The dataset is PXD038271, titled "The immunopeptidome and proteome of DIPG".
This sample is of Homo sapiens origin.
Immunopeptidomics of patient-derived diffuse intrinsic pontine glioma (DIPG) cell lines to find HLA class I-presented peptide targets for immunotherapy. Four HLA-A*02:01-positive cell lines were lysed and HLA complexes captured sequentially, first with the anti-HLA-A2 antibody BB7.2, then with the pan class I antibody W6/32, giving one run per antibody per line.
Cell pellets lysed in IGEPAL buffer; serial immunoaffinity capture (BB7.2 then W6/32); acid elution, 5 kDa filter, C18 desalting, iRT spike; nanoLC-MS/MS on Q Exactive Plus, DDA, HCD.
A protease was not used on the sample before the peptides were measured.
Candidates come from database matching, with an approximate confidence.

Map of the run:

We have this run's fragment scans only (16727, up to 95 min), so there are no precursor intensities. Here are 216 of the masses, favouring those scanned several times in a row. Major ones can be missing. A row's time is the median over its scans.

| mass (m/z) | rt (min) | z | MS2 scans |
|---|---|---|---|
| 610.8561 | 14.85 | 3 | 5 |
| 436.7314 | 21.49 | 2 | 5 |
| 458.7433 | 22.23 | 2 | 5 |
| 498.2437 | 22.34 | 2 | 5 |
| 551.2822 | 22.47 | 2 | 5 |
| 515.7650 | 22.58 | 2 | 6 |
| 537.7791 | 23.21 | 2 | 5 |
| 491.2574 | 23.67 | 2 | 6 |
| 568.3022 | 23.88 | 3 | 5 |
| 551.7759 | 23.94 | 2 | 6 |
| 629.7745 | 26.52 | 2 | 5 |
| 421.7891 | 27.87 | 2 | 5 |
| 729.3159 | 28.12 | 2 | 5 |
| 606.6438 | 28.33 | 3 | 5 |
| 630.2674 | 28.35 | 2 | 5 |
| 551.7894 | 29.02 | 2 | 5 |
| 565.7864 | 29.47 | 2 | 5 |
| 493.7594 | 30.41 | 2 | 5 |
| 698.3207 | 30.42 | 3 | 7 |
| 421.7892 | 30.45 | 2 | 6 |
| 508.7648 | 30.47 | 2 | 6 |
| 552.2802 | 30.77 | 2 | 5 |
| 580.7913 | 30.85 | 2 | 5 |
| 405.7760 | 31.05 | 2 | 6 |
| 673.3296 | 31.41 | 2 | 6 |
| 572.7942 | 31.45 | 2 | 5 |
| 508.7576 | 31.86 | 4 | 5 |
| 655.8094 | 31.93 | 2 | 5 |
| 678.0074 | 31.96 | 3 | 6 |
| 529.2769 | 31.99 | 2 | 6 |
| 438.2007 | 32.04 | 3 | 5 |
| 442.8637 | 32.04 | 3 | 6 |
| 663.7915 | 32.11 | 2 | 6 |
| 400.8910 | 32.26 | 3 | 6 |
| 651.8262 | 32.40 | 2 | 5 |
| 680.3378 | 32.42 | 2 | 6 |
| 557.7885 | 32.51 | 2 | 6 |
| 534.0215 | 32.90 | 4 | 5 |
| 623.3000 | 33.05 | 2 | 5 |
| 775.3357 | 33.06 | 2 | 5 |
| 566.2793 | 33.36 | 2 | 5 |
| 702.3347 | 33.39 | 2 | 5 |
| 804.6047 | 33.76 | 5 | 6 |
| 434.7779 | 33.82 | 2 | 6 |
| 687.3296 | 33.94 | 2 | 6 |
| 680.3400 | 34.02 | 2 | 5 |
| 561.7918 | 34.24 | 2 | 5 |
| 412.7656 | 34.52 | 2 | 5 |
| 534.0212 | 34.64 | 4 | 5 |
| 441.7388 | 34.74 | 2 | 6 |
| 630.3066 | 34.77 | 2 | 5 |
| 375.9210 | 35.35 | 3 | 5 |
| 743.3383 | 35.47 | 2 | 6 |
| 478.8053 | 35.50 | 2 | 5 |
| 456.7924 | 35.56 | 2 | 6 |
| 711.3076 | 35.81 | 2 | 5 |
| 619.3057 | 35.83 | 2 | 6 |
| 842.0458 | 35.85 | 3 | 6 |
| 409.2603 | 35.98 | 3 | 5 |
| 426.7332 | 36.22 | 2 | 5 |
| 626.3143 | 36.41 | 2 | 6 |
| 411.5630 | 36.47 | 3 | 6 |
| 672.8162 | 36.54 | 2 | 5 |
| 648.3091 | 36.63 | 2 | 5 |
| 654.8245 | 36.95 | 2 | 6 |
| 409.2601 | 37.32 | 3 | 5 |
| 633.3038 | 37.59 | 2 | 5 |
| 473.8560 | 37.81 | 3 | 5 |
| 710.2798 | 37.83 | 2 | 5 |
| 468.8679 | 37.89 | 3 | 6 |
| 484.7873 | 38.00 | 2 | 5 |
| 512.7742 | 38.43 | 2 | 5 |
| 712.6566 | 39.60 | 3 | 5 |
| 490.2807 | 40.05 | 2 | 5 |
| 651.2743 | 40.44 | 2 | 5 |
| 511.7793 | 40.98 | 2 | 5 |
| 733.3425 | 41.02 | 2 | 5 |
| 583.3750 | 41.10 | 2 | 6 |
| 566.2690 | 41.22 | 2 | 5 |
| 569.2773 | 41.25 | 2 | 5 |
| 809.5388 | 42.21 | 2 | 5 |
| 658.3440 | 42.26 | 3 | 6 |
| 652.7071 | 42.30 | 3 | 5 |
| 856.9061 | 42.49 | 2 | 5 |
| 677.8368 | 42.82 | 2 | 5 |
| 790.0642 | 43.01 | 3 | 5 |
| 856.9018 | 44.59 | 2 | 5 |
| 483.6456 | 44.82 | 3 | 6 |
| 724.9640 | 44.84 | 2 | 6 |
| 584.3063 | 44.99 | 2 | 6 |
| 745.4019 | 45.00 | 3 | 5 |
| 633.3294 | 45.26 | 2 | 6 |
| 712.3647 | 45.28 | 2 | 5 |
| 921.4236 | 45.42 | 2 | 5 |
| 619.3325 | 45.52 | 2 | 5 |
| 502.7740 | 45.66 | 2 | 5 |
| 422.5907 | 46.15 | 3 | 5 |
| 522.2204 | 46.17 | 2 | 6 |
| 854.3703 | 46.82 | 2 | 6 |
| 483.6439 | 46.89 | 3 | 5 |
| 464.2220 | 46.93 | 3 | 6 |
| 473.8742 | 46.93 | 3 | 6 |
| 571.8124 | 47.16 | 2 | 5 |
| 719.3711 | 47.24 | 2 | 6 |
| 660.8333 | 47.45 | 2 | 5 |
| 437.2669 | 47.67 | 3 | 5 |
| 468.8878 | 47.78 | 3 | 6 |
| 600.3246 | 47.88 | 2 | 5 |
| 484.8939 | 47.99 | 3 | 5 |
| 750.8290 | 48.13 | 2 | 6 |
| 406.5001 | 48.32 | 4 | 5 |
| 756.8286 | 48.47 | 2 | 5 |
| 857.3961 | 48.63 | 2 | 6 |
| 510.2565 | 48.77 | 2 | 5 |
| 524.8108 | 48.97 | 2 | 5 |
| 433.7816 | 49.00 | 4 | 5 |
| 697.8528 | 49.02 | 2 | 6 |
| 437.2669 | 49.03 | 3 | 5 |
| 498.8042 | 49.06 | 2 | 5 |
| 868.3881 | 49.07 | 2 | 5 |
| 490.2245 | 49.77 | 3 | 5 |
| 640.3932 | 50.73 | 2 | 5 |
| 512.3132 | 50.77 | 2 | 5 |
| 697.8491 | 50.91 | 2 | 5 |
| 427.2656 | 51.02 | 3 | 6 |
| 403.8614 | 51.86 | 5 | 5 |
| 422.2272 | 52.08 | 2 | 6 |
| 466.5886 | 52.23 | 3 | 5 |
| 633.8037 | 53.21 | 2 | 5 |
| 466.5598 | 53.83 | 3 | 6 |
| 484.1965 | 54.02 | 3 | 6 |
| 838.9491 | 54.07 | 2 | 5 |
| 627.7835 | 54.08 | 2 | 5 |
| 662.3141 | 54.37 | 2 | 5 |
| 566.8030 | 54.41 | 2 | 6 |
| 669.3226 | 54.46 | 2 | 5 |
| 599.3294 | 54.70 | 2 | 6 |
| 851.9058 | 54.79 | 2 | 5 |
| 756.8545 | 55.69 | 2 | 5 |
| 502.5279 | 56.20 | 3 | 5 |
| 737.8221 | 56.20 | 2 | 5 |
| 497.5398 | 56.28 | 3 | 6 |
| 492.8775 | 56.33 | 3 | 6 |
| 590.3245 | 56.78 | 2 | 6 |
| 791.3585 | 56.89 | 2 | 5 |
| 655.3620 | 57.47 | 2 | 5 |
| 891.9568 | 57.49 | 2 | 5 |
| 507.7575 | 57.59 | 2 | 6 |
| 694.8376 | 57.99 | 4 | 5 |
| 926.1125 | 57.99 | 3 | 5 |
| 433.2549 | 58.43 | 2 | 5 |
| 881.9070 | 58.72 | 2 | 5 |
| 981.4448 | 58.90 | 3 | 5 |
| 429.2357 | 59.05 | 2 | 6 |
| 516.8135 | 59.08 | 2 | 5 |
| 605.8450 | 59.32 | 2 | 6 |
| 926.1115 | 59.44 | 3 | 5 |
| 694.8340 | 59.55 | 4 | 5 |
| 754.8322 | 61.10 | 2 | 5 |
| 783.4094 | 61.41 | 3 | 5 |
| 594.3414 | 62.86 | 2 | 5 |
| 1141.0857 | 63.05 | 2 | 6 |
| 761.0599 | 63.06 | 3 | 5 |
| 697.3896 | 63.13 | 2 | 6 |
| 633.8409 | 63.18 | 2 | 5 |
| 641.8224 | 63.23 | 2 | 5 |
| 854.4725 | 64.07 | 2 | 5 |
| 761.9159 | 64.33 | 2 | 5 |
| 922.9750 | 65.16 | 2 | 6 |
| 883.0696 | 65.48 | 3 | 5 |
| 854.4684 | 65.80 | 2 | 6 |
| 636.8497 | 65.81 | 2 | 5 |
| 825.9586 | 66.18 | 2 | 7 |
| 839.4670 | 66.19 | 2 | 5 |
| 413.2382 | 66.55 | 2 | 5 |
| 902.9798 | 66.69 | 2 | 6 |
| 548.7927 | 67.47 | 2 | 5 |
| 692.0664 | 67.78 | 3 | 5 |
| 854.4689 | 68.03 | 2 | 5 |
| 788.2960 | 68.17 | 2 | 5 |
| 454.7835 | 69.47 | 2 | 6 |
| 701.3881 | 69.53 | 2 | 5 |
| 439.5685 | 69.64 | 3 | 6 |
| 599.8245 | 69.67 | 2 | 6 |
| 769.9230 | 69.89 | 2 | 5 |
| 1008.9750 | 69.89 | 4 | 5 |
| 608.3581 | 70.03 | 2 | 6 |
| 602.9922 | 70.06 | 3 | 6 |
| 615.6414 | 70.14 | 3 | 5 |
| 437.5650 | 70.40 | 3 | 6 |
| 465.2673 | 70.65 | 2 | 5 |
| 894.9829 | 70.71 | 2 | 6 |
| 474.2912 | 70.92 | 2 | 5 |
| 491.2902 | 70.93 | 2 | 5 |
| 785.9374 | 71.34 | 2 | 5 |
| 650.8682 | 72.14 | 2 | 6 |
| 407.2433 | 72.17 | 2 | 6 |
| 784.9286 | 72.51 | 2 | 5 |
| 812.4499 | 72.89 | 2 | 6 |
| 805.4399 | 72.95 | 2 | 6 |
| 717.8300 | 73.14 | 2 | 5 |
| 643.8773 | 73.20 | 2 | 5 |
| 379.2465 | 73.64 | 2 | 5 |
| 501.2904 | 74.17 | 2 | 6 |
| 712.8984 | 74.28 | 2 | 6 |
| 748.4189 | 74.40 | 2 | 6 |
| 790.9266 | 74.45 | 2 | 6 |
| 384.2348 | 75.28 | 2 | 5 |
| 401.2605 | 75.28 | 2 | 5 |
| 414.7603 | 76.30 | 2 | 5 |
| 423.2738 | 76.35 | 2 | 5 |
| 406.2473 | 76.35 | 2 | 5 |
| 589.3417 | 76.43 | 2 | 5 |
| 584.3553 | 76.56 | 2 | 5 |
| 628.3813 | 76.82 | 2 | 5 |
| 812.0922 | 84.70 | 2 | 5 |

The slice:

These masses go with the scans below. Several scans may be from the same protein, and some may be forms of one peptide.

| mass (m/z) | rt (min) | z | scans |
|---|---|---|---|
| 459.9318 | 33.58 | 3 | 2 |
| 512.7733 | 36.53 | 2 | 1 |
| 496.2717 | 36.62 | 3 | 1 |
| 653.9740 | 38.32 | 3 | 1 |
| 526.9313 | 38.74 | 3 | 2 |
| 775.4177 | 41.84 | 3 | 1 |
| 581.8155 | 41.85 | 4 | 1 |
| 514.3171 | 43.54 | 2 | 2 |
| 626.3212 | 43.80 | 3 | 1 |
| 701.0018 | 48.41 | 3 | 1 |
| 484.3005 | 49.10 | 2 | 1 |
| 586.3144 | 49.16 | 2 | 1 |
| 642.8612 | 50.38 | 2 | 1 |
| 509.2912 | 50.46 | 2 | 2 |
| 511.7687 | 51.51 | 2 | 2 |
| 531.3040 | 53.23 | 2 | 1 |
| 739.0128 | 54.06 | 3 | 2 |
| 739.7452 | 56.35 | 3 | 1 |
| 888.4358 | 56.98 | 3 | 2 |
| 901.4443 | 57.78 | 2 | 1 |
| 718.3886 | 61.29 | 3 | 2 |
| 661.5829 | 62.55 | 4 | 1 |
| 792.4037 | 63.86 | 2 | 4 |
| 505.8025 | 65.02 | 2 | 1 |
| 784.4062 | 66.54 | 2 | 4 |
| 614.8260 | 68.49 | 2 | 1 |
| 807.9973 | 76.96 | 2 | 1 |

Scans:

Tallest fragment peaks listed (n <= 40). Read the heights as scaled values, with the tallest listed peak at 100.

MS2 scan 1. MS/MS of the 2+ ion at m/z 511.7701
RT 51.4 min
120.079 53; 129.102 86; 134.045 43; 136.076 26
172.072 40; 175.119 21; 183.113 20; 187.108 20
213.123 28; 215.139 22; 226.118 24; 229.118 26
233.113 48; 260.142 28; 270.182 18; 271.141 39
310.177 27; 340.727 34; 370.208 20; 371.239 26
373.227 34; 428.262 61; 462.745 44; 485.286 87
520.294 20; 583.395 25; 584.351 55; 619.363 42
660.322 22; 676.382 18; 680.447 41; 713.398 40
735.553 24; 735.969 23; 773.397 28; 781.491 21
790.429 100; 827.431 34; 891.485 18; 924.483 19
Labelled peaks:
mz,ion
134.045,y1
233.113,y2
891.485,y8
260.142,b2
373.227,b3
520.294,b4
619.363,b5
676.382,b6
790.429,b7
773.397,b7-17
271.141,internal VGN
370.208,internal VGNV
120.079,imm(F)
ID: MKIFVGNVD [99%]

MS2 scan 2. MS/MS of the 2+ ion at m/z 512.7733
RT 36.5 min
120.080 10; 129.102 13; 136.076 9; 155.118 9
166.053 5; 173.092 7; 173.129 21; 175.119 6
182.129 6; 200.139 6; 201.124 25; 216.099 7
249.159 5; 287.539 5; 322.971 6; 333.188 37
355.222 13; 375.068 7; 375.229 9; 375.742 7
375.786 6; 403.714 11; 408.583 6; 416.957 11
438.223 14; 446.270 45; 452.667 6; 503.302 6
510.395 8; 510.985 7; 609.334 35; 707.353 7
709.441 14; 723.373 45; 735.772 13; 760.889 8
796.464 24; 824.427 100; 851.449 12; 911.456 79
Labelled peaks:
mz,ion
175.119,y1
333.188,y3
446.270,y4
609.334,y5
723.373,y6
824.427,y7
911.456,y8
201.124,b2
403.714,y7-18^2+
173.129,a2
216.099,internal TN
136.076,imm(Y)
ID: LSTNYLGTR [99%]

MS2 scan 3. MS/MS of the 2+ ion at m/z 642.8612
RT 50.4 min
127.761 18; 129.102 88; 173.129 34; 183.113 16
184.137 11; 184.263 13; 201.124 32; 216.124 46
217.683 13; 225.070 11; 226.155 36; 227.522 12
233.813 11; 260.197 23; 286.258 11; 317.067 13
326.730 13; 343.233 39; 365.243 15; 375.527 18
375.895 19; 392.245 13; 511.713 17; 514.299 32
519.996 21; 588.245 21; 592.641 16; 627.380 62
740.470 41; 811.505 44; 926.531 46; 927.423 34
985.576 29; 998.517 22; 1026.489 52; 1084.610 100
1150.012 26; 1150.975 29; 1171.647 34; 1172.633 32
Labelled peaks:
mz,ion
343.233,y3
514.299,y5
627.380,y6
740.470,y7
811.505,y8
926.531,y9
1084.610,y11
1171.647,y12
201.124,b2
183.113,b2-18
173.129,a2
226.155,internal PK
ID: LSSADAILGNPKV [99%]

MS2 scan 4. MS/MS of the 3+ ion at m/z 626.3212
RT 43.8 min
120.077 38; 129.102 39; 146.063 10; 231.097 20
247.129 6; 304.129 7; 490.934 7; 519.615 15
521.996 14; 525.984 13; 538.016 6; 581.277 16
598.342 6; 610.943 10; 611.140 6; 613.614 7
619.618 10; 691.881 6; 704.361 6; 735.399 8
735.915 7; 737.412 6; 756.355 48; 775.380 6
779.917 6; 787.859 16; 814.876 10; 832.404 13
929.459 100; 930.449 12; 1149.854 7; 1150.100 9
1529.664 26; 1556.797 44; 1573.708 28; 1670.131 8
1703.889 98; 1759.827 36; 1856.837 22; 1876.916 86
Labelled peaks:
mz,ion
231.097,y2
756.355,y7
691.881,y13^2+
735.399,y14^2+
1556.797,y15
519.615,y15^3+
1703.889,y16
146.063,a1
ID: [+42.0106]-MFSSSAKIVKPNGEKPD [90%]

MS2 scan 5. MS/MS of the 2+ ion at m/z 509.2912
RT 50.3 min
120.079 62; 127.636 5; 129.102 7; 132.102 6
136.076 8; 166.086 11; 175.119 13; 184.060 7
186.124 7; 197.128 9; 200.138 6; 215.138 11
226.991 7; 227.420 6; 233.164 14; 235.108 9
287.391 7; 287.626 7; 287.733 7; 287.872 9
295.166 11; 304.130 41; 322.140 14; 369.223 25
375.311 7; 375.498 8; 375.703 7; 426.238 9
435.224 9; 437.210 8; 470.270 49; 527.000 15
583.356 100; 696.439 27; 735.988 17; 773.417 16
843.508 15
Labelled peaks:
mz,ion
175.119,y1
369.223,y3
470.270,y4
583.356,y5
696.439,y6
843.508,y7
322.140,b3
435.224,b4
304.130,b3-18
197.128,internal LT-18
215.138,internal LT
235.108,internal SF
120.079,imm(F)
ID: SSFILTPPR [99%]

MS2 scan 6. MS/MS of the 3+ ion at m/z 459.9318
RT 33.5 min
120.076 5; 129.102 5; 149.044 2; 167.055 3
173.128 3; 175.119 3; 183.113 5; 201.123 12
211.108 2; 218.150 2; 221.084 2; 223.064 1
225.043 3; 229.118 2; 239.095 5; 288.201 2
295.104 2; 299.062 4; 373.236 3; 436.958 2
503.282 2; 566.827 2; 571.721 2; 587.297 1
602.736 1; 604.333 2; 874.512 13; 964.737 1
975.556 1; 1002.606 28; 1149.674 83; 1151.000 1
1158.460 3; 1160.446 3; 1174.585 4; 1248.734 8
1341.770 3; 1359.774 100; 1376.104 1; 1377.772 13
Labelled peaks:
mz,ion
175.119,y1
288.201,y2
373.236,y6^2+
874.512,y7
1002.606,y8
1149.674,y9
1248.734,y10
229.118,b2
566.827,y9-17^2+
211.108,b2-18
201.123,a2
ID: EVFKERSTILR [99%]

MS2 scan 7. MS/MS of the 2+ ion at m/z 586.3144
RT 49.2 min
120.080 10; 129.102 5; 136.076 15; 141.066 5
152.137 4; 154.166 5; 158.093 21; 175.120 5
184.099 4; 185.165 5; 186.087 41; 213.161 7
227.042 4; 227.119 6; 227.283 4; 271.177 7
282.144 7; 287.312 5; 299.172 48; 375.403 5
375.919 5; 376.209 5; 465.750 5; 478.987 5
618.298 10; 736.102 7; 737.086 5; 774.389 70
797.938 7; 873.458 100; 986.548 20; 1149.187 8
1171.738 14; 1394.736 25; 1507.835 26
Labelled peaks:
mz,ion
175.120,y1
618.298,y4
774.389,y6
873.458,y7
986.548,y8
186.087,b2
299.172,b3
282.144,b3-17
158.093,a2
271.177,a3
185.165,internal IV-28
213.161,internal IV
ID: NAIVGVWQER [99%]

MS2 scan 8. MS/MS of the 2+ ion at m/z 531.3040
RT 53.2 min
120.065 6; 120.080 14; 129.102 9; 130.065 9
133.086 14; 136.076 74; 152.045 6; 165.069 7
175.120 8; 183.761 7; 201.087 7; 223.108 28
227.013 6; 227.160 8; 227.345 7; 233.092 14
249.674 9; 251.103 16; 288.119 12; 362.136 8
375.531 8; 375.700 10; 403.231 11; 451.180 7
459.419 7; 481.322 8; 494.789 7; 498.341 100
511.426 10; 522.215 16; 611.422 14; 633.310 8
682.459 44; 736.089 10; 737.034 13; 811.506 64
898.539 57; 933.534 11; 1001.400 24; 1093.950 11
Labelled peaks:
mz,ion
175.120,y1
498.341,y4
249.674,y4^2+
611.422,y5
682.459,y6
811.506,y7
898.539,y8
251.103,b2
451.180,b4
233.092,b2-18
362.136,b3-18
223.108,a2
201.087,internal EA
288.119,internal SEA
136.076,imm(Y)
ID: YSEAIPILR [99%]

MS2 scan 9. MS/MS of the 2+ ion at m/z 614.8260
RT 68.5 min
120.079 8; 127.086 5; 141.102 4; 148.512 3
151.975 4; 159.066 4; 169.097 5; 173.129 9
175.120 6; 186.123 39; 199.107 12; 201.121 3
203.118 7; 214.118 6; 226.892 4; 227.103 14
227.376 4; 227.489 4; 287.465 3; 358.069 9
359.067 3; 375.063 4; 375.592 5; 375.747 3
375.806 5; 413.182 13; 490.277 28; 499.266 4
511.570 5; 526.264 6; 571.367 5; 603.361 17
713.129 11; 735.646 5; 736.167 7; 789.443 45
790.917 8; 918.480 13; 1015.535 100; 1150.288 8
Labelled peaks:
mz,ion
175.120,y1
490.277,y4
603.361,y5
789.443,y6
918.480,y7
1015.535,y8
214.118,b2
499.266,y8-18^2+
186.123,a2
199.107,internal PE-28
227.103,internal PE
413.182,internal PEW
526.264,internal PEWL
120.079,imm(F)
ID: NVPEWLPFAR [99%]

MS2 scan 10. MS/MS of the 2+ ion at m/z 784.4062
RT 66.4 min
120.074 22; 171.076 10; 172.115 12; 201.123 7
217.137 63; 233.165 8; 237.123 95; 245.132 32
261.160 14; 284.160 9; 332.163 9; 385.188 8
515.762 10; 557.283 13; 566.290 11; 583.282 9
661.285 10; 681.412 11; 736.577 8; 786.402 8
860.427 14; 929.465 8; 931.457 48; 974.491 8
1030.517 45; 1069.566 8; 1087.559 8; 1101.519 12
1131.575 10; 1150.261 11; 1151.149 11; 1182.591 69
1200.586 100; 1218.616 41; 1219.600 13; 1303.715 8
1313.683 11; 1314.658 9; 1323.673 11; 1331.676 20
Labelled peaks:
mz,ion
237.123,y2
1323.673,y13
245.132,b2
332.163,b3
661.285,b6
860.427,b8
931.457,b9
1030.517,b10
515.762,b10^2+
1131.575,b11
566.290,b11^2+
1218.616,b12
1331.676,b13
1219.600,y12-17
385.188,b4-18
557.283,b11-18^2+
1200.586,b12-18
1313.683,b13-18
1314.658,b13-17
217.137,a2
201.123,internal LS
233.165,internal LF-28
261.160,internal LF
ID: MLSAEEKAAVTSLFA [99%]

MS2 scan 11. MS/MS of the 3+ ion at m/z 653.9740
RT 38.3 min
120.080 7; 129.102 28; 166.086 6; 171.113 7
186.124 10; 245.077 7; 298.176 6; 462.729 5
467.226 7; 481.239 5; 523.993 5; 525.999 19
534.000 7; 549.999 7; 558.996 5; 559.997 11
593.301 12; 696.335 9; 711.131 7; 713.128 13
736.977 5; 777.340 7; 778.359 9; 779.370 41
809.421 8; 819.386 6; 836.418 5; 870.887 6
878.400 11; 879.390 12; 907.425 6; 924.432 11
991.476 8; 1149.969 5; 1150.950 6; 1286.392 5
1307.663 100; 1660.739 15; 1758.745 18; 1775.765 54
Labelled peaks:
mz,ion
166.086,y1
593.301,y5
779.370,y7
907.425,y8
481.239,b4
696.335,b7
809.421,b8
924.432,b9
462.729,b9^2+
120.080,imm(F)
ID: LTHEASGLDEQGEAREAF [90%]

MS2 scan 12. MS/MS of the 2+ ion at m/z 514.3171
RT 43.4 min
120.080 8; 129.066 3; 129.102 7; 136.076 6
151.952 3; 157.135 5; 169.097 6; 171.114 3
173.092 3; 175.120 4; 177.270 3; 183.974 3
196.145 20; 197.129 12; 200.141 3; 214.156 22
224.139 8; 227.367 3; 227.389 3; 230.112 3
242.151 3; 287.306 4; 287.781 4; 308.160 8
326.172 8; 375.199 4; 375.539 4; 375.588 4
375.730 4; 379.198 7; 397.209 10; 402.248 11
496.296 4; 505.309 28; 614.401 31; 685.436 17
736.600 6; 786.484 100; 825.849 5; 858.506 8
Labelled peaks:
mz,ion
175.120,y1
402.248,y3
614.401,y5
685.436,y6
786.484,y7
242.151,b2
224.139,b2-18
326.172,b3-17
397.209,b4-17
214.156,a2
505.309,parent-18^2+
171.114,internal AV
173.092,internal TA
ID: QITAVILNR [50%]; QITAVIINR [50%]
Mass alone cannot separate the I and L versions.

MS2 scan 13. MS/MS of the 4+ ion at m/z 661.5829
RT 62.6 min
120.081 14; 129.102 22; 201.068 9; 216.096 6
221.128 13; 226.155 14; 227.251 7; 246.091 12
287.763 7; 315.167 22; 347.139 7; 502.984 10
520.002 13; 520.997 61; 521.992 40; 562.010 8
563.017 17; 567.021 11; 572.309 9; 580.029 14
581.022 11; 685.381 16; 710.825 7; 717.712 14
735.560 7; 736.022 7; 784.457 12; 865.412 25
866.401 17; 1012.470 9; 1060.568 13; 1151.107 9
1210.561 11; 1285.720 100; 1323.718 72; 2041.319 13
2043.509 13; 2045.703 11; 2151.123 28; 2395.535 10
Labelled peaks:
mz,ion
315.167,y3
572.309,y5
784.457,y7
1060.568,y9
1285.720,y11
246.091,b2
347.139,b3
120.081,imm(F)
ID: MNTFPTFKFEDPKFEVIEKPQA [90%]

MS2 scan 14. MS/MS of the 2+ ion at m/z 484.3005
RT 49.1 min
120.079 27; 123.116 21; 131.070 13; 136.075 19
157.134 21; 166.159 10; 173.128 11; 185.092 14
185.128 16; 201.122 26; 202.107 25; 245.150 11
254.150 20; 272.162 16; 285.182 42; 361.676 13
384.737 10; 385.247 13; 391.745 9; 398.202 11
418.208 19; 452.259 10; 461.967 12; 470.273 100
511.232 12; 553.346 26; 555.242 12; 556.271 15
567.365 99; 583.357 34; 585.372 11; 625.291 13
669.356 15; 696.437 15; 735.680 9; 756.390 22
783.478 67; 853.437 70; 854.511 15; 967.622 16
Labelled peaks:
mz,ion
470.273,y4
583.357,y5
783.478,y7
854.511,y8
185.128,b2
272.162,b3
385.247,b4
696.437,b7
452.259,y4-18
254.150,b3-18
157.134,a2
ID: IASLIPTPR [99%]

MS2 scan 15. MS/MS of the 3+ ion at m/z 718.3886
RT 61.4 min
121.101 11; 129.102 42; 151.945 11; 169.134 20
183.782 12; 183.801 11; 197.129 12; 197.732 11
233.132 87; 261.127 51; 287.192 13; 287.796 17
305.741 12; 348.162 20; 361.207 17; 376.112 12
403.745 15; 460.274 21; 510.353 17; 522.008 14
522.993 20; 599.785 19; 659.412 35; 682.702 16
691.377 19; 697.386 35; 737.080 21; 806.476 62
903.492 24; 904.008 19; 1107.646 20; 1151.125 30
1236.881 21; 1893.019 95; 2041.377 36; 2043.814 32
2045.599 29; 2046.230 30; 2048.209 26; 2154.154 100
Labelled peaks:
mz,ion
361.207,y3
460.274,y4
659.412,y6
806.476,y7
403.745,y7^2+
1107.646,y10
903.492,y17^2+
1893.019,y18
261.127,b2
348.162,b3
197.129,b2-64
233.132,a2
ID: M[+15.9949]LSAEEKAAVTSLFAKVKVD [90%]

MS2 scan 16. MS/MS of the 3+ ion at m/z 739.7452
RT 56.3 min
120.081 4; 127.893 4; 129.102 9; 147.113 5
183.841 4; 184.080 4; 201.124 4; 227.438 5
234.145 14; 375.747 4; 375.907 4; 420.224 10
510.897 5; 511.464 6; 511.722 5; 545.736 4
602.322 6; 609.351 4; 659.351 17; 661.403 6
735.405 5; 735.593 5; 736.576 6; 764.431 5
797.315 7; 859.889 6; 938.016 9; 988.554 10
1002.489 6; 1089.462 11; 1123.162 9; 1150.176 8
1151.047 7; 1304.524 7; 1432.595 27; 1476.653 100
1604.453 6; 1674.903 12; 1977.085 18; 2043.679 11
Labelled peaks:
mz,ion
602.322,y6
659.351,y7
1002.489,y10
764.431,y15^2+
1674.903,y16
938.016,y18^2+
988.554,y19^2+
120.081,imm(F)
ID: AAVTSLFAKVKVDEVGGEALGR [90%]

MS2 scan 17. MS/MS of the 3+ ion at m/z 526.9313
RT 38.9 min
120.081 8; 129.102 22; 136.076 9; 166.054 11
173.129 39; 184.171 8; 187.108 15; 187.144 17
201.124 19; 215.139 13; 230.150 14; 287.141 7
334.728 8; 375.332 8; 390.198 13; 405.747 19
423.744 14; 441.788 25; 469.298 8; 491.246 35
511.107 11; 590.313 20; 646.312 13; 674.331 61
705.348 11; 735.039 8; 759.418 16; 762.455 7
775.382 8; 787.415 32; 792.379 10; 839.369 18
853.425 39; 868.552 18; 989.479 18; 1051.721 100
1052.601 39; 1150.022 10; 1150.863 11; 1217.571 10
Labelled peaks:
mz,ion
390.198,y3
491.246,y4
590.313,y5
705.348,y6
792.379,y7
201.124,b3^2+
674.331,b6
787.415,b7
989.479,b9
759.418,a7
ID: LRMESGLSDVTKDQ [99%]

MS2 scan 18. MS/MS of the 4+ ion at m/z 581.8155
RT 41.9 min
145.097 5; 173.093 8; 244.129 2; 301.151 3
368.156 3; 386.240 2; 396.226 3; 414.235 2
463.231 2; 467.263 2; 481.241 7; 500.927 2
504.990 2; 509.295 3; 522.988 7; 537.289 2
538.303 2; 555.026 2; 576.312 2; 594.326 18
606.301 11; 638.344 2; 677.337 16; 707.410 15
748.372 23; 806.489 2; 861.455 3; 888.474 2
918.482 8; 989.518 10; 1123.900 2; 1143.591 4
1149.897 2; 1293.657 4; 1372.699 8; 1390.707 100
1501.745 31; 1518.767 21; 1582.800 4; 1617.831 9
Labelled peaks:
mz,ion
1293.657,y11
1390.707,y12
1518.767,y13
1617.831,y14
368.156,b3
481.241,b4
594.326,b5
707.410,b6
1372.699,y12-18
1501.745,y13-17
463.231,b4-18
576.312,b5-18
ID: [+42.0106]-SHTILLVQPTKRPEGRTYAD [90%]

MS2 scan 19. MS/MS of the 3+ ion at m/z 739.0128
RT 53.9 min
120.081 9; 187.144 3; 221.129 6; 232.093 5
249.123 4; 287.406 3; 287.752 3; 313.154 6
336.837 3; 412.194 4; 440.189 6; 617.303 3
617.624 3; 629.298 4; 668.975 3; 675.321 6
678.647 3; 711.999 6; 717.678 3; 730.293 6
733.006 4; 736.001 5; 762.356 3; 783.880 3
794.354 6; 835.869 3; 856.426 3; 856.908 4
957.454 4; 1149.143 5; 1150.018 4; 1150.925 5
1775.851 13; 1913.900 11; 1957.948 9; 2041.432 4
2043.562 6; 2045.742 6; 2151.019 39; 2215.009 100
Labelled peaks:
mz,ion
313.154,y2
1775.851,y15
232.093,b3
440.189,b5
794.354,b15^2+
835.869,b16-18^2+
412.194,a5
717.678,parent-64^3+
733.006,parent-18^3+
120.081,imm(F)
ID: SSGAHGEEGSARM[+15.9949]WKTLTFF [85%]; another sequence or form [15%]

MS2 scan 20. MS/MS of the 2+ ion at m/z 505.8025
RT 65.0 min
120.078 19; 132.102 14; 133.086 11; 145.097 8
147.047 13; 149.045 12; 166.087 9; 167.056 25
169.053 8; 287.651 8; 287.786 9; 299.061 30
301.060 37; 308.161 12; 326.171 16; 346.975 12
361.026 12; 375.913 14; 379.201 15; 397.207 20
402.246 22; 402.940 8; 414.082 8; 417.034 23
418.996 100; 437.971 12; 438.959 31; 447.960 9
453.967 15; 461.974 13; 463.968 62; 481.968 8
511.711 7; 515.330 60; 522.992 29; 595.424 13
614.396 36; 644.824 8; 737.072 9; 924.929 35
Labelled peaks:
mz,ion
402.246,y3
515.330,y4
614.396,y5
326.171,b3
397.207,b4
308.161,b3-18
379.201,b4-18
ID: [-17.0265]-QITAVILNR [50%]; [-17.0265]-QITAVIINR [50%]
Mass alone cannot separate the I and L versions.

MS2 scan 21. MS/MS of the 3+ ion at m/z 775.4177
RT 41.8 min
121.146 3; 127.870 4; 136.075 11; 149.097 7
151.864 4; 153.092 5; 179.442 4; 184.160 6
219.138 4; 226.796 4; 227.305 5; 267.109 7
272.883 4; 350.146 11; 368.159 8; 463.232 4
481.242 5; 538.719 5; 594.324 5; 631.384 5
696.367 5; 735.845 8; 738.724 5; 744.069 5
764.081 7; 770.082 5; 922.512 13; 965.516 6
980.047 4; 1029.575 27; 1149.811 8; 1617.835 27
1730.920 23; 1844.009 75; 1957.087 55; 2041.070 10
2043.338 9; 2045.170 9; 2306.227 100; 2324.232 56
Same neutral mass as scan 18, at another charge and at about the same time. Recurring here: that scan's b3, b4, b5 and y14.
Labelled peaks:
mz,ion
1617.835,y14
1730.920,y15
1844.009,y16
922.512,y16^2+
1029.575,y18^2+
267.109,b2
368.159,b3
481.242,b4
594.324,b5
1957.087,b17
350.146,b3-18
463.232,b4-18
2324.232,parent
136.075,imm(Y)
ID: [+42.0106]-SHTILLVQPTKRPEGRTYAD [90%]

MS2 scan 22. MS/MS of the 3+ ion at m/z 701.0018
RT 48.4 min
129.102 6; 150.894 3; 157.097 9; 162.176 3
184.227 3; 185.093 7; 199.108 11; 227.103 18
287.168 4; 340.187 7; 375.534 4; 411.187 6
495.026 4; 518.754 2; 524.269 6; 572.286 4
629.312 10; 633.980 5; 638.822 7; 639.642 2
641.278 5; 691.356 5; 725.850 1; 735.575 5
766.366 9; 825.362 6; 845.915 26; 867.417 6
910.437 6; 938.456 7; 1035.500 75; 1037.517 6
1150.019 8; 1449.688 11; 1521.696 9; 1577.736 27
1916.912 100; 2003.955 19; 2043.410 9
Labelled peaks:
mz,ion
572.286,y4
629.312,y5
766.366,y6
867.417,y7
1035.500,y9
638.822,y11^2+
1577.736,y14
845.915,y15^2+
910.437,y16^2+
1916.912,y17
639.642,y17^3+
2003.955,y18
185.093,b2
411.187,b4
524.269,b5
825.362,b8
938.456,b9
157.097,a2
199.108,internal PE-28
227.103,internal PE
340.187,internal PEI
641.278,internal PEIEGD
ID: PSPEIEGDLQPATHGSRFY [99%]

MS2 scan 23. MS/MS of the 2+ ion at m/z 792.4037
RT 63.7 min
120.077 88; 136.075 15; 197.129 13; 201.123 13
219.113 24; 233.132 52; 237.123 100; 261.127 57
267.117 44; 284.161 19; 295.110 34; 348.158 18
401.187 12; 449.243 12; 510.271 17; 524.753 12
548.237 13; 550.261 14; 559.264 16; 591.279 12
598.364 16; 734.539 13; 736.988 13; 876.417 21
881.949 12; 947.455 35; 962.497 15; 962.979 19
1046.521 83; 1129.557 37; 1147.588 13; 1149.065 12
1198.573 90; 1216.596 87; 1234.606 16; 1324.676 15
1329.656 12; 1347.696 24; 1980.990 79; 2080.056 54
Against scan 10, the neutral mass is about 15.99 Da heavier. Recurring here: that scan's y2. Shifted by that mass: that scan's b2 to 261.127, b3 to 348.158, b8 to 876.417, b9 to 947.455, b10 to 1046.521.
Labelled peaks:
mz,ion
237.123,y2
261.127,b2
348.158,b3
548.237,b5
876.417,b8
947.455,b9
1046.521,b10
1147.588,b11
1234.606,b12
1347.696,b13
219.113,y2-18
510.271,y10-17^2+
197.129,b2-64
284.161,b3-64
401.187,b4-18
1129.557,b11-18
1216.596,b12-18
1329.656,b13-18
233.132,a2
201.123,internal LS
449.243,internal TSLF
ID: M[+15.9949]LSAEEKAAVTSLFA [99%]

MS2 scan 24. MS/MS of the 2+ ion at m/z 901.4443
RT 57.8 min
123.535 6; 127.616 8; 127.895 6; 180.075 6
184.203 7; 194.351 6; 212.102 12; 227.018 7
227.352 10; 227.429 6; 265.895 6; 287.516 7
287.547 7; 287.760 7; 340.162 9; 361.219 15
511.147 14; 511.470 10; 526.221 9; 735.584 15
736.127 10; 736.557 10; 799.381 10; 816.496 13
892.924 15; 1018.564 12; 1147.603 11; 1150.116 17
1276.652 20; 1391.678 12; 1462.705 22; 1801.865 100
Labelled peaks:
mz,ion
361.219,y3
816.496,y7
1018.564,y9
1147.603,y10
1276.652,y11
1391.678,y12
1462.705,y13
212.102,b2
340.162,b3
526.221,b5
799.381,b14^2+
892.924,parent-17^2+
1801.865,parent
ID: PNQADEEAMTQIIRVS [99%]

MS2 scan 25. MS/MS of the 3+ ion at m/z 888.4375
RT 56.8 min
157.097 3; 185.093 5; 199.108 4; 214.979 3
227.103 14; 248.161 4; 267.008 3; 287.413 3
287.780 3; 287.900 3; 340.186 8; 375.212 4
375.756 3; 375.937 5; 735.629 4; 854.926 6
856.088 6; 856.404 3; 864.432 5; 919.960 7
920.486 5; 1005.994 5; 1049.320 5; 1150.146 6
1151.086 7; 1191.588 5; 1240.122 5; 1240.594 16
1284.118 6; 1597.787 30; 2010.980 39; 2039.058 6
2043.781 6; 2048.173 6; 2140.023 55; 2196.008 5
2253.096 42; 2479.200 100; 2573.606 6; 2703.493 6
Compared with scan 22, the neutral mass is about 562.31 Da heavier. Shared peaks include that scan's b2. Moved by the same mass, divided by the ion's charge: that scan's y9 to 1597.787 (y13 here), y11^2+ to 919.960 (y15^2+ here), y14 to 2140.023 (y18 here), y17 to 2479.200 (y21 here).
Labelled peaks:
mz,ion
248.161,y2
1191.588,y9
1597.787,y13
919.960,y15^2+
2010.980,y17
1005.994,y17^2+
2140.023,y18
2253.096,y19
2479.200,y21
1240.122,y21^2+
856.088,y22^3+
185.093,b2
854.926,y14-17^2+
157.097,a2
199.108,internal PE-28
227.103,internal PE
340.186,internal PEI
ID: PSPEIEGDLQPATHGSRFYFWTK [90%]

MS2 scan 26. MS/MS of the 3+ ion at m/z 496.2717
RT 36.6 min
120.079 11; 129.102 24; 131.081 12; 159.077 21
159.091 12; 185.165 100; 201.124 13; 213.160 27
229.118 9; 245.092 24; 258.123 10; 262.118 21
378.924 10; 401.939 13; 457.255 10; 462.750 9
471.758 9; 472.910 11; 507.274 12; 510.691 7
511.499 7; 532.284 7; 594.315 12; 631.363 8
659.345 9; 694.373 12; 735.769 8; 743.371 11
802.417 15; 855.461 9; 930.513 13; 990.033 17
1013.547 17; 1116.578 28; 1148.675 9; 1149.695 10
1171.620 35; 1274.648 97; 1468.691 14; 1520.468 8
Labelled peaks:
mz,ion
262.118,y2
532.284,y5
631.363,y6
802.417,y8
930.513,y9
1116.578,y11
594.315,y12^2+
1274.648,y13
694.373,y14^2+
213.160,b2
457.255,y9-17^2+
185.165,a2
131.081,internal SA-28
159.077,internal SA
201.124,internal LS
258.123,internal AW
159.091,imm(W)
ID: VLSAADKGNVKAAWG [99%]

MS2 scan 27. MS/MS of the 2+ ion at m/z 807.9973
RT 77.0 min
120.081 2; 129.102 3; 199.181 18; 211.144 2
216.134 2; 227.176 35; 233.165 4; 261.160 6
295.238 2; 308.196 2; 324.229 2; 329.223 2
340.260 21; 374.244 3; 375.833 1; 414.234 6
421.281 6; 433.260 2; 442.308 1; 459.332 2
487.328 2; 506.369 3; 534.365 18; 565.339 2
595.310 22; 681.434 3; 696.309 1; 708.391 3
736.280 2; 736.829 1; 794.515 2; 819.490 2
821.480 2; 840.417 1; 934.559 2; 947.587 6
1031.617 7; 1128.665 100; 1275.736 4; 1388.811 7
Labelled peaks:
mz,ion
595.310,y5
708.391,y6
821.480,y7
934.559,y8
1031.617,y9
1128.665,y10
1275.736,y11
1388.811,y12
227.176,b2
340.260,b3
487.328,b4
681.434,b6
794.515,b7
199.181,a2
459.332,a4
211.144,internal PL
216.134,internal SK
233.165,internal LF-28
261.160,internal LF
308.196,internal PPL
324.229,internal PLL
374.244,internal ILF
414.234,internal PTSK
421.281,internal PPLL
534.365,internal PPLLI
120.081,imm(F)
ID: IILFPPLLIPTSKY [99%]

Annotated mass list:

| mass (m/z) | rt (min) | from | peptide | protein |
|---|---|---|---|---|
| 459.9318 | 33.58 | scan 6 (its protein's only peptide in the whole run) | EVFKERSTILR | LUZP2 (rests on one peptide) |
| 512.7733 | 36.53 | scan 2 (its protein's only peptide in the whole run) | LSTNYLGTR | LETMD1 (rests on one peptide) |
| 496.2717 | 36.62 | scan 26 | VLSAADKGNVKAAWG | HBA of Bos taurus (or a close relative), a contaminant |
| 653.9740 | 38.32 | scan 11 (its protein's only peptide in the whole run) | LTHEASGLDEQGEAREAF | CADM4 (rests on one peptide) |
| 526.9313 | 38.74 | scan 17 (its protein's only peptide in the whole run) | LRMESGLSDVTKDQ | THEM6 (rests on one peptide) |
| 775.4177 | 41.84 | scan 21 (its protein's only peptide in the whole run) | [+42.0106]-SHTILLVQPTKRPEGRTYAD | ERH (rests on one peptide) |
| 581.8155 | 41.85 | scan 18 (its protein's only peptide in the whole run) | [+42.0106]-SHTILLVQPTKRPEGRTYAD | ERH (rests on one peptide) |
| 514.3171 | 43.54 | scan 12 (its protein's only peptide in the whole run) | QITAVILNR (I or L uncertain) | SLC4A9 (or a close relative) (rests on one peptide) |
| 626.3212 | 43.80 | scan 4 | [+42.0106]-MFSSSAKIVKPNGEKPD | RPS7 |
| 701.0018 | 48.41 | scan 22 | PSPEIEGDLQPATHGSRFY | NDUFA8 |
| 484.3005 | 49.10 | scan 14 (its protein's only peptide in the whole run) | IASLIPTPR | TUBG2 (or a close relative) (rests on one peptide) |
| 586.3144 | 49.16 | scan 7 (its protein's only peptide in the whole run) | NAIVGVWQER | ATP2A1 (or a close relative) (rests on one peptide) |
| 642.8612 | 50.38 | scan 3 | LSSADAILGNPKV | Hemoglobin fetal subunit beta (P02081) of Bos taurus (or a close relative), a contaminant |
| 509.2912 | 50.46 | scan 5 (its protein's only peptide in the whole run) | SSFILTPPR | CENPL (rests on one peptide) |
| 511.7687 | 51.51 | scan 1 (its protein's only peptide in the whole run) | MKIFVGNVD | RBM14 (rests on one peptide) |
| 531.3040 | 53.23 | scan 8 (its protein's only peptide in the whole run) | YSEAIPILR | FKBP8 (rests on one peptide) |
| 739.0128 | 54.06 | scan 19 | SSGAHGEEGSARM[+15.9949]WKTLTFF | COX6A1 |
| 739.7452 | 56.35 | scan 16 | AAVTSLFAKVKVDEVGGEALGR | Hemoglobin fetal subunit beta (P02081) of Bos taurus (or a close relative), a contaminant |
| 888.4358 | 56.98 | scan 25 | PSPEIEGDLQPATHGSRFYFWTK | NDUFA8 |
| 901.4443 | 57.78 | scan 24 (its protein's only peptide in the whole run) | PNQADEEAMTQIIRVS | NFYA (rests on one peptide) |
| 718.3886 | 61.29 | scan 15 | M[+15.9949]LSAEEKAAVTSLFAKVKVD | Hemoglobin fetal subunit beta (P02081) of Bos taurus (or a close relative), a contaminant |
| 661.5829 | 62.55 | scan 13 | MNTFPTFKFEDPKFEVIEKPQA | ATP5PF |
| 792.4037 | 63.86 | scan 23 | M[+15.9949]LSAEEKAAVTSLFA | Hemoglobin fetal subunit beta (P02081) of Bos taurus (or a close relative), a contaminant |
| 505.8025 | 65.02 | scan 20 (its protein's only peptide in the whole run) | [-17.0265]-QITAVILNR (I or L uncertain) | SLC4A9 (or a close relative) (rests on one peptide) |
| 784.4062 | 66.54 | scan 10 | MLSAEEKAAVTSLFA | Hemoglobin fetal subunit beta (P02081) of Bos taurus (or a close relative), a contaminant |
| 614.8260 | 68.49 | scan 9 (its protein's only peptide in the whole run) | NVPEWLPFAR | CR1L (rests on one peptide) |
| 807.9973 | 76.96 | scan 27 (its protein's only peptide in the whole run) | IILFPPLLIPTSKY | MT-ATP6 (rests on one peptide) |

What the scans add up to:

- Scans 3, 10, 15, 16 and 23: 4 peptides of Hemoglobin fetal subunit beta (P02081, Bos taurus), a common contaminant. These scans cover residues 1-29 and 47-59 of its 145 residues.
- Scans 22 and 25: 2 peptides of NADH dehydrogenase [ubiquinone] 1 alpha subcomplex subunit 8 (NDUFA8, P51970). These scans cover residues 150-172 of its 172 residues.